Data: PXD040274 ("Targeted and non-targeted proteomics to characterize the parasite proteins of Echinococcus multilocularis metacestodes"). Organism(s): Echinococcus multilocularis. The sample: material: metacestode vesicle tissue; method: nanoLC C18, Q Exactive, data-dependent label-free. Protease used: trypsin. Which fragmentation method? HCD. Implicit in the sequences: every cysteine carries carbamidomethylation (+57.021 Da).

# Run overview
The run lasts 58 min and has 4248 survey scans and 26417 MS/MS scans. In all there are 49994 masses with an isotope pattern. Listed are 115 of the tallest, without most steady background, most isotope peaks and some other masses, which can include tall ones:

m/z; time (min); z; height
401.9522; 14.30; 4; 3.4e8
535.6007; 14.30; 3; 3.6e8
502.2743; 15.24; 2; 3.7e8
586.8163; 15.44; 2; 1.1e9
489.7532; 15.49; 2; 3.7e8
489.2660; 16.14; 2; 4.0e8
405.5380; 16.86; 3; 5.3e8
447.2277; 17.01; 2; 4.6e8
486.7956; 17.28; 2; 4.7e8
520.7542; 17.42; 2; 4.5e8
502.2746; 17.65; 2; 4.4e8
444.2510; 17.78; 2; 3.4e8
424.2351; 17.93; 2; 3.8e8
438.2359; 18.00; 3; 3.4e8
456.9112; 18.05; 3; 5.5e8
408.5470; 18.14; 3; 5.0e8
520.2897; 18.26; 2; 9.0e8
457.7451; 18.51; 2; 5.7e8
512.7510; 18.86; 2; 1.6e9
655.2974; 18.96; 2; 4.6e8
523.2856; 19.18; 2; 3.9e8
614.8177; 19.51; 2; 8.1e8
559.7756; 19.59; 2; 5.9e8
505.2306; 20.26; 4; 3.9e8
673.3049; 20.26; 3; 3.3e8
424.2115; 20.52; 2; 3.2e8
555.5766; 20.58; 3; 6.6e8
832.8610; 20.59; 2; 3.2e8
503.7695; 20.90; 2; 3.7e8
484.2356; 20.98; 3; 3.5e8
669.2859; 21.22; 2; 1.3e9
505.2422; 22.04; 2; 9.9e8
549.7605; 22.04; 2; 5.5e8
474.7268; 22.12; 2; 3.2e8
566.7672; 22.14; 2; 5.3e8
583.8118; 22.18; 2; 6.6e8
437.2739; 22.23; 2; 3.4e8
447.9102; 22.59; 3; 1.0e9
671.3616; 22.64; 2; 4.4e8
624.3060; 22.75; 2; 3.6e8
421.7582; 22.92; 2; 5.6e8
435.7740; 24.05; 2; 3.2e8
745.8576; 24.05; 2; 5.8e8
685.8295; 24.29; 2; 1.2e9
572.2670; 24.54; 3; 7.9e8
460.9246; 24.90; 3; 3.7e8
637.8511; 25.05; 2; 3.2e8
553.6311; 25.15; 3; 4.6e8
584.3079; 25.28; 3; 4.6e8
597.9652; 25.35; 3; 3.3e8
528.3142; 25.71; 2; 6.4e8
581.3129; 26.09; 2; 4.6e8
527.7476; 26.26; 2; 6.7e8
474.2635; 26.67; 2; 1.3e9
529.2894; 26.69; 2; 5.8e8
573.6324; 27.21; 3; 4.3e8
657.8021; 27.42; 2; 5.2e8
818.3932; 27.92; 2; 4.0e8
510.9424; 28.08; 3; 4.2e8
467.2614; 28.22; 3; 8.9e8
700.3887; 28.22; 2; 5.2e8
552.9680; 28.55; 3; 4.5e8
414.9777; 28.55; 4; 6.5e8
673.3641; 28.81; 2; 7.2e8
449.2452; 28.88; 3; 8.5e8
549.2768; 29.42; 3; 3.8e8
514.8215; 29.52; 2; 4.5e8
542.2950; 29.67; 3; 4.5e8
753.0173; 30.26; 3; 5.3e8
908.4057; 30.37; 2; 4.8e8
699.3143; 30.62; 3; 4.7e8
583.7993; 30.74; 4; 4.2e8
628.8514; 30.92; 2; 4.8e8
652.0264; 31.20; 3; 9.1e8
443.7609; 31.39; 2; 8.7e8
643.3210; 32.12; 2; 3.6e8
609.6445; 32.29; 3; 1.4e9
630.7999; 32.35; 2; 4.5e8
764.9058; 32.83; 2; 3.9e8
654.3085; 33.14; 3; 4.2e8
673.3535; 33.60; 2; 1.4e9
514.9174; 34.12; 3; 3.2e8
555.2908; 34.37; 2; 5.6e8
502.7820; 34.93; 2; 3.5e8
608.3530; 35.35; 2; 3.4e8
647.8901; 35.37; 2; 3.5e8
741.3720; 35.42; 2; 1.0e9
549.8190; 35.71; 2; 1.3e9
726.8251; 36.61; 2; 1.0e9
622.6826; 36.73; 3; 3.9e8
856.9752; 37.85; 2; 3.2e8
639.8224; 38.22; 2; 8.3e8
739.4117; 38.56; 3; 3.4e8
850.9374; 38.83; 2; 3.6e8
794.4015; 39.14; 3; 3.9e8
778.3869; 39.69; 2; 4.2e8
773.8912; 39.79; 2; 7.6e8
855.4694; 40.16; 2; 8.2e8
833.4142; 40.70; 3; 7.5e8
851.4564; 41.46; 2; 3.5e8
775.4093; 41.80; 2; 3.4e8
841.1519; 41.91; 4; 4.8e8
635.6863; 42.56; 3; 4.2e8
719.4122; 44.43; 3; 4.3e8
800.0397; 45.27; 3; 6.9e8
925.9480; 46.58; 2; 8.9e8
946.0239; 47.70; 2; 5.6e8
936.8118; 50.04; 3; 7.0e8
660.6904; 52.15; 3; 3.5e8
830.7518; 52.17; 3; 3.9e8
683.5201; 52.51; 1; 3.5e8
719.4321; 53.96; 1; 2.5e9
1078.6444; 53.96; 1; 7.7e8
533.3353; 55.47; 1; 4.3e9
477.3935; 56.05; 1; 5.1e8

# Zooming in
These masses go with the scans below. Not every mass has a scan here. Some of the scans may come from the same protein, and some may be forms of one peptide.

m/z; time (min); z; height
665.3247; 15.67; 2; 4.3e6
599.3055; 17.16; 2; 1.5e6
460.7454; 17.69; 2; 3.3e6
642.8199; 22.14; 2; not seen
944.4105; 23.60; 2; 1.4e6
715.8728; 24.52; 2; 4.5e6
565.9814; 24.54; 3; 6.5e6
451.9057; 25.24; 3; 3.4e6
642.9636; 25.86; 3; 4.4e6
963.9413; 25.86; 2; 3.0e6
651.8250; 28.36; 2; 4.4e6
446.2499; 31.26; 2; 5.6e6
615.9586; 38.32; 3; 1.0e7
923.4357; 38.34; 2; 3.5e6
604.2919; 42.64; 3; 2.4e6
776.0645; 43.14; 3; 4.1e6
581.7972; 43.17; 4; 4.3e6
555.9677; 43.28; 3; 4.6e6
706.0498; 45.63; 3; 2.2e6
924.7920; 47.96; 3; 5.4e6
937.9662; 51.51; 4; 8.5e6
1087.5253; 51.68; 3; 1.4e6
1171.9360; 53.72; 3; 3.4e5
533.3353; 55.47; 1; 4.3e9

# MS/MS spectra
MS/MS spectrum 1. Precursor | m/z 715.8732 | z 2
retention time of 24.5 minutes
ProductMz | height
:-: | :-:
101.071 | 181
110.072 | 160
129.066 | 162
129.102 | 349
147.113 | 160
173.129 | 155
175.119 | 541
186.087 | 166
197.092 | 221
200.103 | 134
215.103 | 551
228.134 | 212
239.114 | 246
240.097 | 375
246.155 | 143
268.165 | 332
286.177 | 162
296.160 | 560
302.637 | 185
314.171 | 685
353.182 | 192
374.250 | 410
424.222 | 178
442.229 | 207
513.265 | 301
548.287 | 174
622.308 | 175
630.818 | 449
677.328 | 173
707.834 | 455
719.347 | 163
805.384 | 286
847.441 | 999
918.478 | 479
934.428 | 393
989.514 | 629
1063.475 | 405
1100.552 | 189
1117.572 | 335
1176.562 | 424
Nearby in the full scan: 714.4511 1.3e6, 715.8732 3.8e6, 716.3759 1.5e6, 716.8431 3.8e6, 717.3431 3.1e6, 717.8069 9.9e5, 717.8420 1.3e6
Plausible peptides: {"(ac)-ATVQAAPNFDARK": "99%"}
Protein: Annexin (EmuJ_000244000, A0A087W210)
Fragment ions:
* 847.44 = y7
* 314.17 = b3
* 989.51 = y9
* 296.16 = b3-H2O
* 215.10 = b2
* 918.48 = y8
* 374.25 = y3
* 129.10 = y1-H2O
* 1117.57 = y10
* 513.27 = b5
* 197.09 = b2-H2O
* 228.13 = internal VQ
* 442.23 = b4
* 1100.55 = y10-NH3
* 101.07 = immonium Q
* 424.22 = y7²⁺
* 286.18 = a3
* 147.11 = y1
* 200.10 = internal QA
Another precursor seems to contribute: QQLEEQEEMLR (2+), giving y1 175.12, y4 548.29, y5 677.33, y6 805.38, y7 934.43, y8 1063.48

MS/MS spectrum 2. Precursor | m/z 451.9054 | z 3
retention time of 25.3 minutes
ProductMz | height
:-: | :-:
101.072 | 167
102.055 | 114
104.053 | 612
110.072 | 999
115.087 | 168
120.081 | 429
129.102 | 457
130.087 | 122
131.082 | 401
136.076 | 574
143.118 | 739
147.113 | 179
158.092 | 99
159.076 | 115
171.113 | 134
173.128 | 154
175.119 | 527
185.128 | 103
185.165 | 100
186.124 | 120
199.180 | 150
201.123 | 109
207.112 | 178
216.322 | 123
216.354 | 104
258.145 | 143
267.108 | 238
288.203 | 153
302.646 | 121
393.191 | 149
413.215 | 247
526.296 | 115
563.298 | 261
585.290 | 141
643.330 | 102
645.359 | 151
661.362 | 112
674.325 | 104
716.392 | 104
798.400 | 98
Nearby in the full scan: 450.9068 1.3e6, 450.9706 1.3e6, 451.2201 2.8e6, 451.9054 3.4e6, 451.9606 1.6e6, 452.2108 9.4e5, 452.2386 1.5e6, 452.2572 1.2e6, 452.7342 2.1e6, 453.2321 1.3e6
Plausible peptides: {"SAGGIGLNVHCIR": "90%"}
Protein: Ribonucleoside-diphosphate reductase (EmuJ_000823000, A0A068Y7Z4)
Fragment ions:
* 110.07 = immonium H
* 175.12 = y1
* 131.08 = a2
* 288.20 = y2
* 585.29 = y4
* 159.08 = b2
* 158.09 = y1-NH3
* 798.40 = y6

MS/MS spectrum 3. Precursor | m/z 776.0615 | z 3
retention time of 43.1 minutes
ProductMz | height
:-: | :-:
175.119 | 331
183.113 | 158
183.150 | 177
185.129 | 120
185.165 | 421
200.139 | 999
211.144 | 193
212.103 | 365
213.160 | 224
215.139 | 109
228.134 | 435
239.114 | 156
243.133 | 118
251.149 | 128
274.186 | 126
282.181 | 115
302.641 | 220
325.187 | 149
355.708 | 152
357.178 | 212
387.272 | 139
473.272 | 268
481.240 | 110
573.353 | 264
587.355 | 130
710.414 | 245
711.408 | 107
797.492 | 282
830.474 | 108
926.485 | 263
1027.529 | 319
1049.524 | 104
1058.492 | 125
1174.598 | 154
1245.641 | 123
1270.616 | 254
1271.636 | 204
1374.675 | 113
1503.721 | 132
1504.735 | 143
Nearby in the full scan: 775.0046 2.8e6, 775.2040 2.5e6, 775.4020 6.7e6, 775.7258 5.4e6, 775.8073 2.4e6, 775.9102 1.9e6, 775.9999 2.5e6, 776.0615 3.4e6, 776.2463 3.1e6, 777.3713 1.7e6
Plausible peptides: {"NIELTHLEEAFTSEHWIVR picked at isotope +2": "99%"}
Protein: dolichyl-diphosphooligosaccharide--protein glycotransferase (EmuJ_000181500, A0A087W0G7)
Fragment ions:
* 200.14 = a2
* 228.13 = b2
* 185.17 = internal IV-CO
* 175.12 = y1
* 1027.53 = y8
* 573.35 = y4
* 926.49 = y7
* 710.41 = y5
* 213.16 = internal IV
* 357.18 = b3
* 239.11 = internal TH
* 1174.60 = y9
* 355.71 = y5²⁺
* 1504.74 = y12 isotope
* 387.27 = y3
* 1503.72 = y12
* 251.15 = internal HL
* 274.19 = y2
* 1245.64 = y10
* 243.13 = internal IE
* 1374.68 = y11
* 481.24 = internal ELTH
* 215.14 = internal LT

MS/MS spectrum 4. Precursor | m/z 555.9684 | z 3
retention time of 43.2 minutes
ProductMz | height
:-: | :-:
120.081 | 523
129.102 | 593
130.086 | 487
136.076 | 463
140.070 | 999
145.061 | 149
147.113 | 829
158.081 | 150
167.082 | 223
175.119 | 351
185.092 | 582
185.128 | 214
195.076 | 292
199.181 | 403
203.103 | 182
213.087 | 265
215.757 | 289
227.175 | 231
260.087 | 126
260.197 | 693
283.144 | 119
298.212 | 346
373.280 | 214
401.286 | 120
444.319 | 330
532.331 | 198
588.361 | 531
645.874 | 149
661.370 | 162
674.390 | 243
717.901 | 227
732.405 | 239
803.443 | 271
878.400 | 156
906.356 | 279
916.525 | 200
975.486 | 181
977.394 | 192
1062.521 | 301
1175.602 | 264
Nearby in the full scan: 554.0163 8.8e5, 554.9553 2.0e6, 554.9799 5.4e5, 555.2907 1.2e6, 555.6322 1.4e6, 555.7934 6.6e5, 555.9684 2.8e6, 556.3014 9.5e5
Plausible peptides: {"ETSGDYRDALLALLK picked at isotope +1": "99%"}
Protein: Annexin (EmuJ_000244000, A0A087W210)
Fragment ions:
* 147.11 = y1
* 260.20 = y2
* 129.10 = y1-H2O
* 588.36 = y10²⁺
* 130.09 = y1-NH3
* 136.08 = immonium Y
* 298.21 = internal ALL
* 444.32 = y4
* 906.36 = b8-H2O
* 213.09 = b2-H2O
* 674.39 = y12²⁺
* 717.90 = y13²⁺
* 373.28 = y3
* 977.39 = b9-H2O
* 203.10 = a2
* 645.87 = y11²⁺
* 260.09 = internal SGD

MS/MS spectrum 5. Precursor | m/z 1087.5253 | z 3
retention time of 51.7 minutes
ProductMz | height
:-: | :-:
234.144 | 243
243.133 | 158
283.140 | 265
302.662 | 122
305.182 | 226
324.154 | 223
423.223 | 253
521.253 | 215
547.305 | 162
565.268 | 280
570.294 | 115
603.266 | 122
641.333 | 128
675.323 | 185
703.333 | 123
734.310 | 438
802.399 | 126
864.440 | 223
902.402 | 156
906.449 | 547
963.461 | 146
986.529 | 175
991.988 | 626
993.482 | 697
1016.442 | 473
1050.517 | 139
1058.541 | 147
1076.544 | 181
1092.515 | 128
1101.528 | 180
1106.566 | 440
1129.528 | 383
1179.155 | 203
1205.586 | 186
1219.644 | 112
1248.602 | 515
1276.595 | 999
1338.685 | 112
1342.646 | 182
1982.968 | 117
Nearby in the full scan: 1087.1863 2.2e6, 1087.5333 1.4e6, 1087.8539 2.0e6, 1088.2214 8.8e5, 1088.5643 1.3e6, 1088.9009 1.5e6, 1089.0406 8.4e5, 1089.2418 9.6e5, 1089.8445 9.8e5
Plausible peptides: unidentified

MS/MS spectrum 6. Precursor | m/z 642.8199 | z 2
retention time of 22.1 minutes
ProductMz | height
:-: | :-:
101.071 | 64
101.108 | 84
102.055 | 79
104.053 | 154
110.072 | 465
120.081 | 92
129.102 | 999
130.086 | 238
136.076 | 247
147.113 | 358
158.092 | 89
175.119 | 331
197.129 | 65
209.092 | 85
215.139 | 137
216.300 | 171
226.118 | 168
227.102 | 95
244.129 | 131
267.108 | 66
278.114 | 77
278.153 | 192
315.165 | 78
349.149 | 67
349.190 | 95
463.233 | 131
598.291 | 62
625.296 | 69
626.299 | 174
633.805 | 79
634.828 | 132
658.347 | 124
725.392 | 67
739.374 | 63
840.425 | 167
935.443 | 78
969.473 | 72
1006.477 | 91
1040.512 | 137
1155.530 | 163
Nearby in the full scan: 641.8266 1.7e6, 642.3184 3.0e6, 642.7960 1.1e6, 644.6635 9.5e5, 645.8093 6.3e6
Plausible peptides: {"KDAETLYNAMK picked at isotope +1": "99%"}
Protein: Annexin (EmuJ_000244000, A0A087W210)
Fragment ions:
* 129.10 = y1-H2O
* 147.11 = y1
* 136.08 = immonium Y
* 130.09 = y1-NH3
* 278.15 = y2
* 626.30 = y5
* 226.12 = b2-H2O
* 840.43 = y7
* 1155.53 = y10
* 104.05 = immonium M
* 1040.51 = y9
* 215.14 = internal TL
* 244.13 = b2
* 463.23 = y4
* 658.35 = b6
* 349.19 = y3
* 227.10 = b2-NH3
* 1006.48 = b9
* 101.11 = a1
* 102.06 = immonium E
* 633.81 = p-NH3²⁺
* 935.44 = b8
* 315.17 = b3
* 278.11 = internal YN
* 969.47 = y8
* 349.15 = internal YNA
* 197.13 = internal TL-H2O
* 739.37 = y6

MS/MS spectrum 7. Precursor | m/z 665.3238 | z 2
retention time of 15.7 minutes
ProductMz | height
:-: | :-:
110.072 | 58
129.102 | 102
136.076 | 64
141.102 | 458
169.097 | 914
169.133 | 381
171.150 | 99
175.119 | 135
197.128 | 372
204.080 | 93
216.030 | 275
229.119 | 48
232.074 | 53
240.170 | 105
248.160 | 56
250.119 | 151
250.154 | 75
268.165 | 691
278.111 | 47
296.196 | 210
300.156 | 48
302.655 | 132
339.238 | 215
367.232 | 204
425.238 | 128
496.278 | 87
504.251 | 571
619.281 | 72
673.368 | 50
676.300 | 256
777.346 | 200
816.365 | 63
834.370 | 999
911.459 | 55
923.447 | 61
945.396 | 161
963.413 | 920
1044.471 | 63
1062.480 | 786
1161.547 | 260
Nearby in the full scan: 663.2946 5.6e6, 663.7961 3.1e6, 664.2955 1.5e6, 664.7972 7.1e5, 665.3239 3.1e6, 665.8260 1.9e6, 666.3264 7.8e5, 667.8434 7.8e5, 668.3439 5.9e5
Plausible peptides: {"APVVEGTGDSGGQR": "99%"}
Protein: 17S U2 SnRNP complex component HTATSF1 (EmuJ_001138900, A0A068YGD6)
Fragment ions:
* 834.37 = y9
* 963.41 = y10
* 169.10 = b2
* 1062.48 = y11
* 268.17 = b3
* 504.25 = y5
* 141.10 = a2
* 169.13 = internal PV-CO
* 197.13 = internal PV
* 1161.55 = y12
* 676.30 = y7
* 339.24 = a4
* 296.20 = internal PVV
* 367.23 = b4
* 777.35 = y8
* 945.40 = y10-H2O
* 175.12 = y1
* 425.24 = internal PVVE
* 240.17 = a3
* 496.28 = b5
* 250.15 = b3-H2O
* 619.28 = y6
* 816.37 = y9-H2O
* 1044.47 = y11-H2O
* 229.12 = internal VE

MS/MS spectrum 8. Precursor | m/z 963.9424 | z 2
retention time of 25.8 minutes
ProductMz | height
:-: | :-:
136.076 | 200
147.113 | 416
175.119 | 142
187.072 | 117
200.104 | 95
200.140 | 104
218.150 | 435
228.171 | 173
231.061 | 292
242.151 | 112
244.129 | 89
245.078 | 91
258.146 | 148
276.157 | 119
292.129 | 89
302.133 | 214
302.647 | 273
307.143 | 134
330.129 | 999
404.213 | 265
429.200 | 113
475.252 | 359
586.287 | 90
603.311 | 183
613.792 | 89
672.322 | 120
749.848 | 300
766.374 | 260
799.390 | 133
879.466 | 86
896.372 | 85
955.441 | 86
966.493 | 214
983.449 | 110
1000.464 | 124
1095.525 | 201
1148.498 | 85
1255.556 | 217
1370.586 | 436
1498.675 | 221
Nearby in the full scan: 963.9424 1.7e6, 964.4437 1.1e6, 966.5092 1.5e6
Plausible peptides: {"DDVVKDCESLYQAGEAK": "99%"}
Protein: Annexin (EmuJ_000244000, A0A087W210)
Fragment ions:
* 330.13 = b3
* 1370.59 = y12
* 218.15 = y2
* 147.11 = y1
* 475.25 = y5
* 749.85 = y13²⁺
* 231.06 = b2
* 404.21 = y4
* 766.37 = y7
* 1498.68 = y13
* 1255.56 = y11
* 966.49 = y9
* 302.13 = a3
* 1095.53 = y10
* 136.08 = immonium Y
* 603.31 = y6
* 228.17 = internal VK
* 799.39 = y14²⁺
* 672.32 = b6
* 187.07 = internal GE
* 429.20 = b4
* 200.14 = y2-H2O
* 200.10 = internal QA
* 586.29 = y6-NH3
* 292.13 = internal YQ
* 244.13 = internal KD
* 955.44 = p-NH3²⁺
* 879.47 = y8

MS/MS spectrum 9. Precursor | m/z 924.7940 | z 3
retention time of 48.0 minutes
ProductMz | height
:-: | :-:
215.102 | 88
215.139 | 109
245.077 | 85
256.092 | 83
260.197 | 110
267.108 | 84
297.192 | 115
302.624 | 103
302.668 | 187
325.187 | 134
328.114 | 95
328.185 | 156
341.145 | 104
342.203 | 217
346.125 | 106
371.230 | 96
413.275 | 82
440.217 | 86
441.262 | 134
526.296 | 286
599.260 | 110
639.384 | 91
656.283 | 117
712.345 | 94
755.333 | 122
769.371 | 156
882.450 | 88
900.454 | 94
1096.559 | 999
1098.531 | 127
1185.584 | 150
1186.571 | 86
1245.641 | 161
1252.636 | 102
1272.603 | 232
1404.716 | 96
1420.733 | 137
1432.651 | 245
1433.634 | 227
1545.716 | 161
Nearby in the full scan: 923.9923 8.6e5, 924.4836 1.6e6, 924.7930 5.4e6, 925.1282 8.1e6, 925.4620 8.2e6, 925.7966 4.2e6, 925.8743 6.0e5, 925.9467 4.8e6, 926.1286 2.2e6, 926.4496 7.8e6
Plausible peptides: {"GLGTDETILIDVICSSSNEEIHELK": "90%"}
Protein: Annexin (EmuJ_000244000, A0A087W210)
Fragment ions:
* 526.30 = y4
* 1432.65 = y12
* 1272.60 = y11
* 342.20 = internal LID
* 1545.72 = y13
* 769.37 = b8-H2O
* 328.19 = internal IDV
* 1185.58 = y10
* 1098.53 = y9
* 656.28 = b7-H2O
* 260.20 = y2
* 346.13 = internal TDE
* 371.23 = y3-H2O
* 328.11 = internal TDE-H2O
* 900.45 = b9
* 639.38 = y5
* 882.45 = b9-H2O

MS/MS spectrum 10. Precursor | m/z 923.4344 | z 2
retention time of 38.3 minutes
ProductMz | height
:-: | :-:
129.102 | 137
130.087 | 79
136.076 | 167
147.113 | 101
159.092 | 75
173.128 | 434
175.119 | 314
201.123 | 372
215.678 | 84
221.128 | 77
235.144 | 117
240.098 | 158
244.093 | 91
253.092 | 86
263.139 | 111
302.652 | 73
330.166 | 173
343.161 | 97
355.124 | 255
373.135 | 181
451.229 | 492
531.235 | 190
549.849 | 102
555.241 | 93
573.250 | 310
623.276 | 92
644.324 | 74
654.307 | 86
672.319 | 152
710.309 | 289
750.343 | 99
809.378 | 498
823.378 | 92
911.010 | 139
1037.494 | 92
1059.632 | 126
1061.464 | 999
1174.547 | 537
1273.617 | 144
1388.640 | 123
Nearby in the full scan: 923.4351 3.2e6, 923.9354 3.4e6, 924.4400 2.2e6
Plausible peptides: {"SLEQDVIHDVSGDFER": "99%"}
Protein: Annexin (EmuJ_000244000, A0A087W210)
Fragment ions:
* 1061.46 = y9
* 1174.55 = y10
* 809.38 = y7
* 451.23 = y3
* 173.13 = a2
* 201.12 = b2
* 175.12 = y1
* 573.25 = b5
* 710.31 = y6
* 355.12 = internal EQD-H2O
* 531.24 = y9²⁺
* 373.14 = internal EQD
* 330.17 = b3
* 672.32 = b6
* 1273.62 = y11
* 1388.64 = y12
* 750.34 = y13-NH3²⁺
* 343.16 = internal QDV
* 555.24 = b5-H2O
* 823.38 = y14²⁺
* 1037.49 = b9
* 623.28 = y5
* 244.09 = internal QD
* 654.31 = b6-H2O
* 253.09 = internal HD
* 644.32 = a6

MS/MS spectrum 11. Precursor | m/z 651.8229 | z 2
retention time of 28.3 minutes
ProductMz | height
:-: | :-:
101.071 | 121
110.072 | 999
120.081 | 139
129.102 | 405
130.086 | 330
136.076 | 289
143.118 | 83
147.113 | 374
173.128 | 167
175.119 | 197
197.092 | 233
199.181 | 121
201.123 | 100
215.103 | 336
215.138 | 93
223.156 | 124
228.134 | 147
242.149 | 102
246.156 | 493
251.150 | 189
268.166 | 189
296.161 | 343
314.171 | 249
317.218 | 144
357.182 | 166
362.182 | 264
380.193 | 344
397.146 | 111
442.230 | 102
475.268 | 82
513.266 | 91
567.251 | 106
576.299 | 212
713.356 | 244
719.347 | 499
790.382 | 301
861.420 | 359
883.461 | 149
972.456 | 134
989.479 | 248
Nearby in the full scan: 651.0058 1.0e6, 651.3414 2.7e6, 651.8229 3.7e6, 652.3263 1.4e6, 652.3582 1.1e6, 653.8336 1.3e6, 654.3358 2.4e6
Compared with scan 1, this peptide measures about 128.10 Da lighter. The peaks in common include that scan's b2, b3, b4 and b5. Moved by the same mass: that scan's y3 to 246.16 (y2 here), y7 to 719.35 (y6 here), y8 to 790.38 (y7 here), y9 to 861.42 (y8 here), y10 to 989.48 (y9 here).
Plausible peptides: {"(ac)-ATVQAAPNFDAR": "99%"}
Protein: Annexin (EmuJ_000244000, A0A087W210)
Fragment ions:
* 719.35 = y6
* 246.16 = y2
* 861.42 = y8
* 296.16 = b3-H2O
* 215.10 = b2
* 790.38 = y7
* 314.17 = b3
* 989.48 = y9
* 197.09 = b2-H2O
* 175.12 = y1
* 120.08 = immonium F
* 972.46 = y9-NH3
* 101.07 = immonium Q
* 442.23 = b4
* 513.27 = b5

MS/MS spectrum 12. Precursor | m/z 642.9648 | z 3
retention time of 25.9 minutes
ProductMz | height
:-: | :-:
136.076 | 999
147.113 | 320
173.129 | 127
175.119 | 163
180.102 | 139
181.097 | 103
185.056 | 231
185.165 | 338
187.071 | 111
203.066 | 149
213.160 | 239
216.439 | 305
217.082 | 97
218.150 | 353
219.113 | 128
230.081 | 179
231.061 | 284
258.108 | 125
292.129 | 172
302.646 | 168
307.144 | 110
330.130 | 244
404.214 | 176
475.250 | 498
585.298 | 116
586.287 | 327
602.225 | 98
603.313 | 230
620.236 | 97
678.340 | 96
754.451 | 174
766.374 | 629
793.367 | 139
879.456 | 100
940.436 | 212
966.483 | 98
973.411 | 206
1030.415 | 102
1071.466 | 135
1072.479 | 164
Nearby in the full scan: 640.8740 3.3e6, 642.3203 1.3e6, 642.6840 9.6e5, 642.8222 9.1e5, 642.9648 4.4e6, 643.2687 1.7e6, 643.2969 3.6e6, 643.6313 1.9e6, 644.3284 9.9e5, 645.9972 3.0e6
Same neutral mass as scan 8, at another charge and at about the same time. Shared peaks include scan 8's y1, y2, y4, y5, y6, y7, y8 and y9.
Plausible peptides: {"DDVVKDCESLYQAGEAK": "99%"}
Protein: Annexin (EmuJ_000244000, A0A087W210)
Fragment ions:
* 136.08 = immonium Y
* 766.37 = y7
* 475.25 = y5
* 218.15 = y2
* 586.29 = y6-NH3
* 147.11 = y1
* 231.06 = b2
* 330.13 = b3
* 603.31 = y6
* 404.21 = y4
* 292.13 = internal YQ
* 203.07 = a2
* 258.11 = internal AGE
* 585.30 = y6-H2O
* 187.07 = internal GE
* 1030.42 = b9-H2O
* 879.46 = y8
* 966.48 = y9
* 217.08 = internal ES

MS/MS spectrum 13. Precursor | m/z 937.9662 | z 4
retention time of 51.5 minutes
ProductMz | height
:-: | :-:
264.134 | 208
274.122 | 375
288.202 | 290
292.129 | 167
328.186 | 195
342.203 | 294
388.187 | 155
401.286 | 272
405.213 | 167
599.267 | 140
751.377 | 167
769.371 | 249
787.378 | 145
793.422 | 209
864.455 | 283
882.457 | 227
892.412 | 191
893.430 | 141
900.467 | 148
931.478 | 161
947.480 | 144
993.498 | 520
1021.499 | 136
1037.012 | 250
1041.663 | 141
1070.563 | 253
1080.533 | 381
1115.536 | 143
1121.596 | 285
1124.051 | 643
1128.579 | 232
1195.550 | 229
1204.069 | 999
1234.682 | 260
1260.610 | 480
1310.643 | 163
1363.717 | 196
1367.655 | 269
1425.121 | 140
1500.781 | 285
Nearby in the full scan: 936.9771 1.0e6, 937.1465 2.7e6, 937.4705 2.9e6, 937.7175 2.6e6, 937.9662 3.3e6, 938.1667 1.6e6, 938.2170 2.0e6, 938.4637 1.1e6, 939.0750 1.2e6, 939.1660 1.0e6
Plausible peptides: {"GLGTDETILIDVICSSSNEEIHELKEAYNDILR picked at isotope +2": "99%"}
Protein: Annexin (EmuJ_000244000, A0A087W210)
Fragment ions:
* 1204.07 = y20²⁺
* 1124.05 = y19²⁺
* 993.50 = y8
* 1260.61 = y21²⁺
* 1080.53 = y18²⁺
* 274.12 = internal IC
* 342.20 = internal LID
* 288.20 = y2
* 1500.78 = b14
* 1121.60 = y9
* 864.46 = y7
* 401.29 = y3
* 1367.66 = y23²⁺
* 1234.68 = y10
* 1037.01 = y17²⁺
* 769.37 = b8-H2O
* 1128.58 = b11
* 1195.55 = y20-NH3²⁺
* 882.46 = b9-H2O
* 793.42 = y6
* 1363.72 = y11
* 328.19 = internal IDV
* 900.47 = b9
* 787.38 = b8
* 1115.54 = y19-NH3²⁺

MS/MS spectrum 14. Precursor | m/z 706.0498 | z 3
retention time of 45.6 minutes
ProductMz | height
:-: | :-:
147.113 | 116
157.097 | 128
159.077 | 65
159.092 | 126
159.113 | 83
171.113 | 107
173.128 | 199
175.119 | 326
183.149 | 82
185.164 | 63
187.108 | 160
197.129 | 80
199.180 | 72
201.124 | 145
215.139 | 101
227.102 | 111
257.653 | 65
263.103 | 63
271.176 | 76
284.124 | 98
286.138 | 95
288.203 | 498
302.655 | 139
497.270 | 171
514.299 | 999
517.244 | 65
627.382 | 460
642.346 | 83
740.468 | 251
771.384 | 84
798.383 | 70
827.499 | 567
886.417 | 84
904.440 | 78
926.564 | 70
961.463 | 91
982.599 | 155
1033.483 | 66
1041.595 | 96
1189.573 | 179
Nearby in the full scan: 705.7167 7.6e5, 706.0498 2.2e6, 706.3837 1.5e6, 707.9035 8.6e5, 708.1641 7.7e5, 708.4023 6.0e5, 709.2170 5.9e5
Plausible peptides: {"GVFDEKDLGLDVSLIPEIR picked at isotope +1": "99%"}
Protein: 17S U2 SnRNP complex component HTATSF1 (EmuJ_001138900, A0A068YGD6)
Fragment ions:
* 514.30 = y4
* 827.50 = y7
* 288.20 = y2
* 627.38 = y5
* 175.12 = y1
* 740.47 = y6
* 173.13 = internal SL-CO
* 1189.57 = b11
* 497.27 = y4-NH3
* 187.11 = internal VS
* 201.12 = internal SL
* 157.10 = b2
* 227.10 = internal PE
* 171.11 = internal LG
* 1041.60 = y9
* 286.14 = internal DLG
* 961.46 = b9
* 159.11 = internal VS-CO
* 904.44 = b8
* 271.18 = y2-NH3
* 926.56 = y8
* 257.65 = y4²⁺
* 263.10 = internal FD

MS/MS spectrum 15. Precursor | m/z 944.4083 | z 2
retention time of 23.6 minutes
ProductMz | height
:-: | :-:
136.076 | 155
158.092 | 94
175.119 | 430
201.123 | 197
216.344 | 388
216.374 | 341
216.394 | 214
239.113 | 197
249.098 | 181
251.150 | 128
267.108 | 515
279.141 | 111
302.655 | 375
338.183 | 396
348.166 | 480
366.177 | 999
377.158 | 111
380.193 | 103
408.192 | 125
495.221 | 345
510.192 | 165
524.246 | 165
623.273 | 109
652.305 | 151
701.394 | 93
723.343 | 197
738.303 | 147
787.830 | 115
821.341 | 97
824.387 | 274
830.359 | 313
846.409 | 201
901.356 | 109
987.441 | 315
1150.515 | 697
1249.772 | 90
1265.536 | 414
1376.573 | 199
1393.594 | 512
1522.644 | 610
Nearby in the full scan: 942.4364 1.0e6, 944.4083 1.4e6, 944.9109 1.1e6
Plausible peptides: {"DIHEQDYYTAQGEYR": "99%"}
Protein: dolichyl-diphosphooligosaccharide--protein glycotransferase (EmuJ_000181500, A0A087W0G7)
Fragment ions:
* 366.18 = b3
* 1150.52 = y9
* 1522.64 = y12
* 267.11 = internal HE
* 1393.59 = y11
* 348.17 = b3-H2O
* 175.12 = y1
* 1265.54 = y10
* 338.18 = y2
* 495.22 = b4
* 987.44 = y8
* 830.36 = y13²⁺
* 824.39 = y7
* 1376.57 = y11-NH3
* 201.12 = a2
* 239.11 = internal HE-CO
* 723.34 = y6
* 249.10 = internal HE-H2O
* 524.25 = y4
* 510.19 = internal HEQD
* 136.08 = immonium Y
* 652.31 = y5
* 738.30 = b6
* 251.15 = internal IH
* 623.27 = b5
* 901.36 = b7
* 380.19 = internal IHE
* 821.34 = y13-H2O²⁺
* 158.09 = y1-NH3

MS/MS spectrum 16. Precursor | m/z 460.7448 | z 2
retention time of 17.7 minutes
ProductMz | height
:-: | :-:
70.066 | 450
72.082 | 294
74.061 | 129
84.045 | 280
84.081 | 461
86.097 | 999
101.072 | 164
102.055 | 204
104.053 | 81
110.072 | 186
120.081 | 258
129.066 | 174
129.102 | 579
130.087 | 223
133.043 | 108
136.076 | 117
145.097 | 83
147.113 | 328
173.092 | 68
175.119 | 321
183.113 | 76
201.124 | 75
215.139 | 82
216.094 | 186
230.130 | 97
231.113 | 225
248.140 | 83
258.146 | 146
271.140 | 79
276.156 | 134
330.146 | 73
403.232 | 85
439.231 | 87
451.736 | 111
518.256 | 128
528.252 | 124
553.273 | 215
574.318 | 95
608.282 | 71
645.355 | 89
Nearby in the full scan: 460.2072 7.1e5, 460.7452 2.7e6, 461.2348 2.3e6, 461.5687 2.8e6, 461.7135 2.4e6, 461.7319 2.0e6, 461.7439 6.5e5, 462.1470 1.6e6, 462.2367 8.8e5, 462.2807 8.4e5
Plausible peptides: {"QFAAQVEK": "99%"}
Protein: 17S U2 SnRNP complex component HTATSF1 (EmuJ_001138900, A0A068YGD6)
Fragment ions:
* 129.10 = y1-H2O
* 84.08 = immonium K-NH3
* 147.11 = y1
* 72.08 = immonium V
* 84.05 = immonium E-H2O
* 120.08 = immonium F
* 130.09 = y1-NH3
* 102.06 = immonium E
* 101.07 = a1
* 258.15 = y2-H2O
* 276.16 = y2
* 528.25 = b5-H2O
* 451.74 = p-H2O²⁺
* 574.32 = y5
* 645.36 = y6
* 248.14 = a2
* 271.14 = internal AAQ
* 330.15 = b3-NH3

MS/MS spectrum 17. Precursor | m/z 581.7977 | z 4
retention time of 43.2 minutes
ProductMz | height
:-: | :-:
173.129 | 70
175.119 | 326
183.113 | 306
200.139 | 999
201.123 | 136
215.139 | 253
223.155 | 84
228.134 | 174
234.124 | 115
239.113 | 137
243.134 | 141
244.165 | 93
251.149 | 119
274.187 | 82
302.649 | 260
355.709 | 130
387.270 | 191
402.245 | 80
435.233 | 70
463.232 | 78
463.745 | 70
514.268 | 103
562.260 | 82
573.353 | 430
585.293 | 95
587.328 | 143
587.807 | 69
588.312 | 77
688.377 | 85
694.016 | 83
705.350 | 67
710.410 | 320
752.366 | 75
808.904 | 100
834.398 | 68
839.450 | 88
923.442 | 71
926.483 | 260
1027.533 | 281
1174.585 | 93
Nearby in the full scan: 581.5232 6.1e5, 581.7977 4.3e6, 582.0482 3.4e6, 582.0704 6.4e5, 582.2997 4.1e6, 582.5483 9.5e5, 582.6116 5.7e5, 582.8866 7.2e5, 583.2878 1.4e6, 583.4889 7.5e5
Plausible peptides: {"NIELTHLEEAFTSEHWIVR": "99%"}
Protein: dolichyl-diphosphooligosaccharide--protein glycotransferase (EmuJ_000181500, A0A087W0G7)
Fragment ions:
* 200.14 = a2
* 573.35 = y4
* 175.12 = y1
* 710.41 = y5
* 1027.53 = y8
* 926.48 = y7
* 215.14 = internal LT
* 387.27 = y3
* 228.13 = b2
* 243.13 = internal IE
* 239.11 = internal TH
* 355.71 = y5²⁺
* 251.15 = internal HL
* 514.27 = y8²⁺
* 808.90 = y13²⁺
* 585.29 = y14³⁺
* 839.45 = y6
* 223.16 = internal HL-CO
* 274.19 = y2
* 588.31 = y9²⁺ isotope
* 752.37 = y12²⁺
* 463.75 = y7²⁺
* 587.81 = y9²⁺

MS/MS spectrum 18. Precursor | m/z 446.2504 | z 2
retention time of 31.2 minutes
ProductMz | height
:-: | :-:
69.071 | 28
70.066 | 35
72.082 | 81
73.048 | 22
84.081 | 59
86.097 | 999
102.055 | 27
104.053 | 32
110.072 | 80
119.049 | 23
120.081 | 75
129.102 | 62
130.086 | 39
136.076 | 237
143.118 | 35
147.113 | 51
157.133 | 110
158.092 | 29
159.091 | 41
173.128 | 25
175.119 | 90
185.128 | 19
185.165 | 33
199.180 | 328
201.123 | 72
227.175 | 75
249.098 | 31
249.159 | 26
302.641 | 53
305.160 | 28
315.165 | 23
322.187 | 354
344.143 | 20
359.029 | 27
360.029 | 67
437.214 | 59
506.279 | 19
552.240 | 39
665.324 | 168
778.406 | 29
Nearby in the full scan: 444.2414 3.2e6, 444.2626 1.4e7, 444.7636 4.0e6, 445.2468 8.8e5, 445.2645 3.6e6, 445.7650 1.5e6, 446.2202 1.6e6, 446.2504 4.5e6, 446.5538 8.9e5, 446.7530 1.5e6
Plausible peptides: {"IILDDFR": "99%"}
Protein: dolichyl-diphosphooligosaccharide--protein glycotransferase (EmuJ_000181500, A0A087W0G7)
Fragment ions:
* 86.10 = immonium L/I
* 322.19 = y2
* 199.18 = a2
* 665.32 = y5
* 175.12 = y1
* 227.18 = b2
* 120.08 = immonium F
* 437.21 = y3
* 552.24 = y4
* 778.41 = y6
* 158.09 = y1-NH3
* 305.16 = y2-NH3
* 344.14 = internal LDD

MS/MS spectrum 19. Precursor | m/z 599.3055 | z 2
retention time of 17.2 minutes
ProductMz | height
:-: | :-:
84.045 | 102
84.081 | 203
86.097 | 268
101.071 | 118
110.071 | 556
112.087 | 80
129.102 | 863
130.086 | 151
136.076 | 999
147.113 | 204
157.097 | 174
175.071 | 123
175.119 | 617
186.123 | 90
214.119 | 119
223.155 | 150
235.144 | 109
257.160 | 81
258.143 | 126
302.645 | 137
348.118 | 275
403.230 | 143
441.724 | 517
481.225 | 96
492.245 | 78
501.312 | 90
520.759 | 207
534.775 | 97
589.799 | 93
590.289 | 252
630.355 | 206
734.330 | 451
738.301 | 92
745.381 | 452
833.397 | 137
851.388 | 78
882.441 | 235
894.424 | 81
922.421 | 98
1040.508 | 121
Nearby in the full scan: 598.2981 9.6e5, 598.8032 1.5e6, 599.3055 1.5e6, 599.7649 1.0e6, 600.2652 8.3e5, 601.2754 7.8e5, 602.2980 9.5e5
Plausible peptides: {"GVGTHDENLVR picked at isotope +1": "99%"}
Protein: Annexin (EmuJ_000244000, A0A087W210)
Fragment ions:
* 129.10 = a2
* 175.12 = y1
* 110.07 = immonium H
* 441.72 = y7²⁺
* 745.38 = y6
* 86.10 = immonium L/I
* 590.29 = p-NH3²⁺
* 882.44 = y7
* 520.76 = y9²⁺
* 630.36 = y5
* 157.10 = b2
* 258.14 = internal VGT
* 1040.51 = y9
* 214.12 = b3
* 84.05 = immonium E-H2O
* 589.80 = p-H2O²⁺
* 501.31 = y4
* 186.12 = a3
* 257.16 = y2-NH3
* 112.09 = immonium R-NH3
* 492.25 = y8²⁺

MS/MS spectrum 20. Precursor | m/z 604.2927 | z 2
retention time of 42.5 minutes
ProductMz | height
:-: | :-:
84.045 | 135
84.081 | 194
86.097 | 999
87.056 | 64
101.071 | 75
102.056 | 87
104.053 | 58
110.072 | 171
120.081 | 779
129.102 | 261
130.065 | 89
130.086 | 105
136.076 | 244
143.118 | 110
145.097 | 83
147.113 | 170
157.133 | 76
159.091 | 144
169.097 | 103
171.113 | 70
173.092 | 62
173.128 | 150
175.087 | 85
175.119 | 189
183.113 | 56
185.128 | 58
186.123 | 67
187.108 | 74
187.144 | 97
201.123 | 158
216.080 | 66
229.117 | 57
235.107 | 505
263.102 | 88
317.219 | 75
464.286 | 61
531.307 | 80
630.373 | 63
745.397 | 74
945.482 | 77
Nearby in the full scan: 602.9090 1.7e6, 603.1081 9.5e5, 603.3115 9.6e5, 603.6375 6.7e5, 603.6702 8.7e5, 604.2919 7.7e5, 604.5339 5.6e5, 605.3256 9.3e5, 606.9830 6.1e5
Plausible peptides: {"DFGFNYFGLK": "90%"}
Protein: Ribonucleoside-diphosphate reductase (EmuJ_000823000, A0A068Y7Z4)
Fragment ions:
* 86.10 = immonium L/I
* 120.08 = immonium F
* 235.11 = a2
* 129.10 = y1-H2O
* 136.08 = immonium Y
* 84.08 = immonium K-NH3
* 147.11 = y1
* 143.12 = internal GL-CO
* 130.09 = y1-NH3
* 263.10 = b2
* 945.48 = y8
* 317.22 = y3
* 171.11 = internal GL
* 87.06 = immonium N
* 464.29 = y4

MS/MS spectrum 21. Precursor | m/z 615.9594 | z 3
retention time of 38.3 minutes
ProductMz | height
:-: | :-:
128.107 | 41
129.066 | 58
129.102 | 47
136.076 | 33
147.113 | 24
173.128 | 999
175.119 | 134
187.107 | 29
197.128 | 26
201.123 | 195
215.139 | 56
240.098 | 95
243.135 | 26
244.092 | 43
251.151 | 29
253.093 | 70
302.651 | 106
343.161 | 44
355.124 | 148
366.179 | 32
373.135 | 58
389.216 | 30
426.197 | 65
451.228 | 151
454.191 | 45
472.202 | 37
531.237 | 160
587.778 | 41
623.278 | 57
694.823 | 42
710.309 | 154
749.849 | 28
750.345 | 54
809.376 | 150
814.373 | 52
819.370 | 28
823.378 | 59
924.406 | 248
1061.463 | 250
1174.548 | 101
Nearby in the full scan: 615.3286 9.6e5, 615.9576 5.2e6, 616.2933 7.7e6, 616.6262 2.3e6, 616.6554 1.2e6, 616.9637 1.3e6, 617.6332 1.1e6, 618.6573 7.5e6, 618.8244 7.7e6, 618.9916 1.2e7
The same neutral mass as scan 10, in a different charge state and at about the same time. Shared peaks include that scan's y3, y5, y6, y7, y9, y9²⁺, y10 and y14²⁺.
Plausible peptides: {"SLEQDVIHDVSGDFER": "99%"}
Protein: Annexin (EmuJ_000244000, A0A087W210)
Fragment ions:
* 173.13 = a2
* 1061.46 = y9
* 924.41 = y8
* 201.12 = b2
* 531.24 = y9²⁺
* 710.31 = y6
* 451.23 = y3
* 809.38 = y7
* 355.12 = internal EQD-H2O
* 175.12 = y1
* 1174.55 = y10
* 253.09 = internal HD
* 823.38 = y14²⁺
* 373.14 = internal EQD
* 623.28 = y5
* 215.14 = internal LE-CO
* 750.35 = y13-NH3²⁺
* 814.37 = y14-H2O²⁺
* 454.19 = y8-NH3²⁺
* 343.16 = internal QDV
* 244.09 = internal QD
* 694.82 = y12²⁺
* 587.78 = y10²⁺
* 472.20 = internal EQDV
* 366.18 = internal IHD
* 187.11 = internal VS
* 251.15 = internal IH
* 749.85 = y13-H2O²⁺
* 243.14 = internal LE

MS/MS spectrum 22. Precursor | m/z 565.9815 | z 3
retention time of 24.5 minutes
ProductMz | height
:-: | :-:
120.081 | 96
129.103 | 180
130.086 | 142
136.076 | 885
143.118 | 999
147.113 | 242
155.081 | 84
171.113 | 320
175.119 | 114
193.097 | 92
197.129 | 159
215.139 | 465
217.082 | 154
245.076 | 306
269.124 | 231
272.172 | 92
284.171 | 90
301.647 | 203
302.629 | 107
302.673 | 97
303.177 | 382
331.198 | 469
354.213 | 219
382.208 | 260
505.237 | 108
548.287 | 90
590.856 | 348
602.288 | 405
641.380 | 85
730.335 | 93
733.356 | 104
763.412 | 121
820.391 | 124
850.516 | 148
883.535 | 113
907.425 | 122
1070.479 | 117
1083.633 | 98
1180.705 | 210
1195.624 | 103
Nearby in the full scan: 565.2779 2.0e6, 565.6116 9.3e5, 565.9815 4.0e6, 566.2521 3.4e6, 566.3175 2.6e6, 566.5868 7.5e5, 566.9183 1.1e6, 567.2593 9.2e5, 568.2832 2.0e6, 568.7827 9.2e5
Plausible peptides: {"AVDETPTVSRPVLPSK": "90%"}
Protein: Stomatin protein 2 (EmuJ_000951400, A0A068YHZ2)
Fragment ions:
* 143.12 = a2
* 331.20 = y3
* 590.86 = y11²⁺
* 171.11 = b2
* 147.11 = y1
* 1180.71 = y11
* 129.10 = y1-H2O
* 130.09 = y1-NH3
* 763.41 = y14²⁺
* 883.54 = y8
* 641.38 = y12²⁺

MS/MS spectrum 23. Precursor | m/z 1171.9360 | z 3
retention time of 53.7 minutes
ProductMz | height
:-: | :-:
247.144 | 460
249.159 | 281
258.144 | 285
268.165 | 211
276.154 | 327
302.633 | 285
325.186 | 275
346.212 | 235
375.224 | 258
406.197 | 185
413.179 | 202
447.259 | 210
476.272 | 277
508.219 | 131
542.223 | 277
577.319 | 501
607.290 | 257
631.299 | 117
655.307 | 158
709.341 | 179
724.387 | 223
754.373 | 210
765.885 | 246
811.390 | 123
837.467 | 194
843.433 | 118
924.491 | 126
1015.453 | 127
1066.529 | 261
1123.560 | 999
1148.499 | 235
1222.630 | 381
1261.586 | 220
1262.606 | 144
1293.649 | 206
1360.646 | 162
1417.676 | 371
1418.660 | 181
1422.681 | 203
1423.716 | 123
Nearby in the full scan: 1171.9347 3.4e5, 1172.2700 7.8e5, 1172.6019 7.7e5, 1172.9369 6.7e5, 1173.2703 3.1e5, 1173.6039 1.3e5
Plausible peptides: {"VFVTCPWEEIVGIATLYLEAVGNDLFTTVEK": "99%"}
Protein: Annexin (EmuJ_000244000, A0A087W210)
Fragment ions:
* 1123.56 = y10
* 577.32 = y5
* 247.14 = b2
* 1222.63 = y11
* 1417.68 = b12
* 276.15 = y2
* 258.14 = y2-H2O
* 542.22 = internal PWEE
* 476.27 = y4
* 1066.53 = y9
* 375.22 = y3
* 607.29 = b5
* 1148.50 = b9
* 346.21 = b3
* 724.39 = y6
* 1261.59 = b10
* 447.26 = b4
* 754.37 = internal PWEEIV
* 1293.65 = y12
* 413.18 = internal PWE
* 837.47 = y7
* 406.20 = internal YLE
* 1360.65 = b11
* 655.31 = internal PWEEI
* 508.22 = internal FVTC

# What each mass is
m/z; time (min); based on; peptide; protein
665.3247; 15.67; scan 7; APVVEGTGDSGGQR; 17S U2 SnRNP complex component HTATSF1 (A0A068YGD6)
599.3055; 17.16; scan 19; GVGTHDENLVR picked at isotope +1; Annexin (A0A087W210)
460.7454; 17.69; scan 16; QFAAQVEK; 17S U2 SnRNP complex component HTATSF1 (A0A068YGD6)
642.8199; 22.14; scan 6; KDAETLYNAMK picked at isotope +1; Annexin (A0A087W210)
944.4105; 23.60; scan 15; DIHEQDYYTAQGEYR; dolichyl-diphosphooligosaccharide--protein glycotransferase (A0A087W0G7)
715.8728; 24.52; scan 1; (ac)-ATVQAAPNFDARK; Annexin (A0A087W210)
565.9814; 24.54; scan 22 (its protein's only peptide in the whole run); AVDETPTVSRPVLPSK; Stomatin protein 2 (A0A068YHZ2) (rests on one peptide)
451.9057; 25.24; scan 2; SAGGIGLNVHCIR; Ribonucleoside-diphosphate reductase (A0A068Y7Z4)
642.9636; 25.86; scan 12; DDVVKDCESLYQAGEAK; Annexin (A0A087W210)
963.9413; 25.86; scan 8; DDVVKDCESLYQAGEAK; Annexin (A0A087W210)
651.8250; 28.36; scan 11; (ac)-ATVQAAPNFDAR; Annexin (A0A087W210)
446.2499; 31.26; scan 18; IILDDFR; dolichyl-diphosphooligosaccharide--protein glycotransferase (A0A087W0G7)
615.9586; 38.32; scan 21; SLEQDVIHDVSGDFER; Annexin (A0A087W210)
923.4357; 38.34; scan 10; SLEQDVIHDVSGDFER; Annexin (A0A087W210)
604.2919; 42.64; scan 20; DFGFNYFGLK; Ribonucleoside-diphosphate reductase (A0A068Y7Z4)
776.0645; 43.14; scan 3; NIELTHLEEAFTSEHWIVR picked at isotope +2; dolichyl-diphosphooligosaccharide--protein glycotransferase (A0A087W0G7)
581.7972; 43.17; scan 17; NIELTHLEEAFTSEHWIVR; dolichyl-diphosphooligosaccharide--protein glycotransferase (A0A087W0G7)
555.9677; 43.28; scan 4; ETSGDYRDALLALLK picked at isotope +1; Annexin (A0A087W210)
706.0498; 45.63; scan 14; GVFDEKDLGLDVSLIPEIR picked at isotope +1; 17S U2 SnRNP complex component HTATSF1 (A0A068YGD6)
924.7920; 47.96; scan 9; GLGTDETILIDVICSSSNEEIHELK; Annexin (A0A087W210)
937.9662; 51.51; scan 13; GLGTDETILIDVICSSSNEEIHELKEAYNDILR picked at isotope +2; Annexin (A0A087W210)
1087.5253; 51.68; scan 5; unassigned; -
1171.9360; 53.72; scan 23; VFVTCPWEEIVGIATLYLEAVGNDLFTTVEK; Annexin (A0A087W210)
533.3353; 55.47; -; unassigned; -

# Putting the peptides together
- Scans 1, 4, 6, 8, 9, 10, 11, 12, 13, 19, 21 and 23: 10 peptides of Annexin (EmuJ_000244000, A0A087W210). These scans cover residues 2-24, 97-129, 139-154, 171-187, 198-243 and 262-272 of its 323 residues.
- Scans 2 and 20: 2 peptides of Ribonucleoside-diphosphate reductase (EmuJ_000823000, A0A068Y7Z4). These scans cover residues 157-166 and 261-273 of its 837 residues.
- Scans 3, 15, 17 and 18: 3 peptides of dolichyl-diphosphooligosaccharide--protein glycotransferase (EmuJ_000181500, A0A087W0G7). These scans cover residues 544-550, 654-668 and 715-733 of its 817 residues.
- Scans 7, 14 and 16: 3 peptides of 17S U2 SnRNP complex component HTATSF1 (EmuJ_001138900, A0A068YGD6). These scans cover residues 85-92, 354-372 and 425-438 of its 517 residues.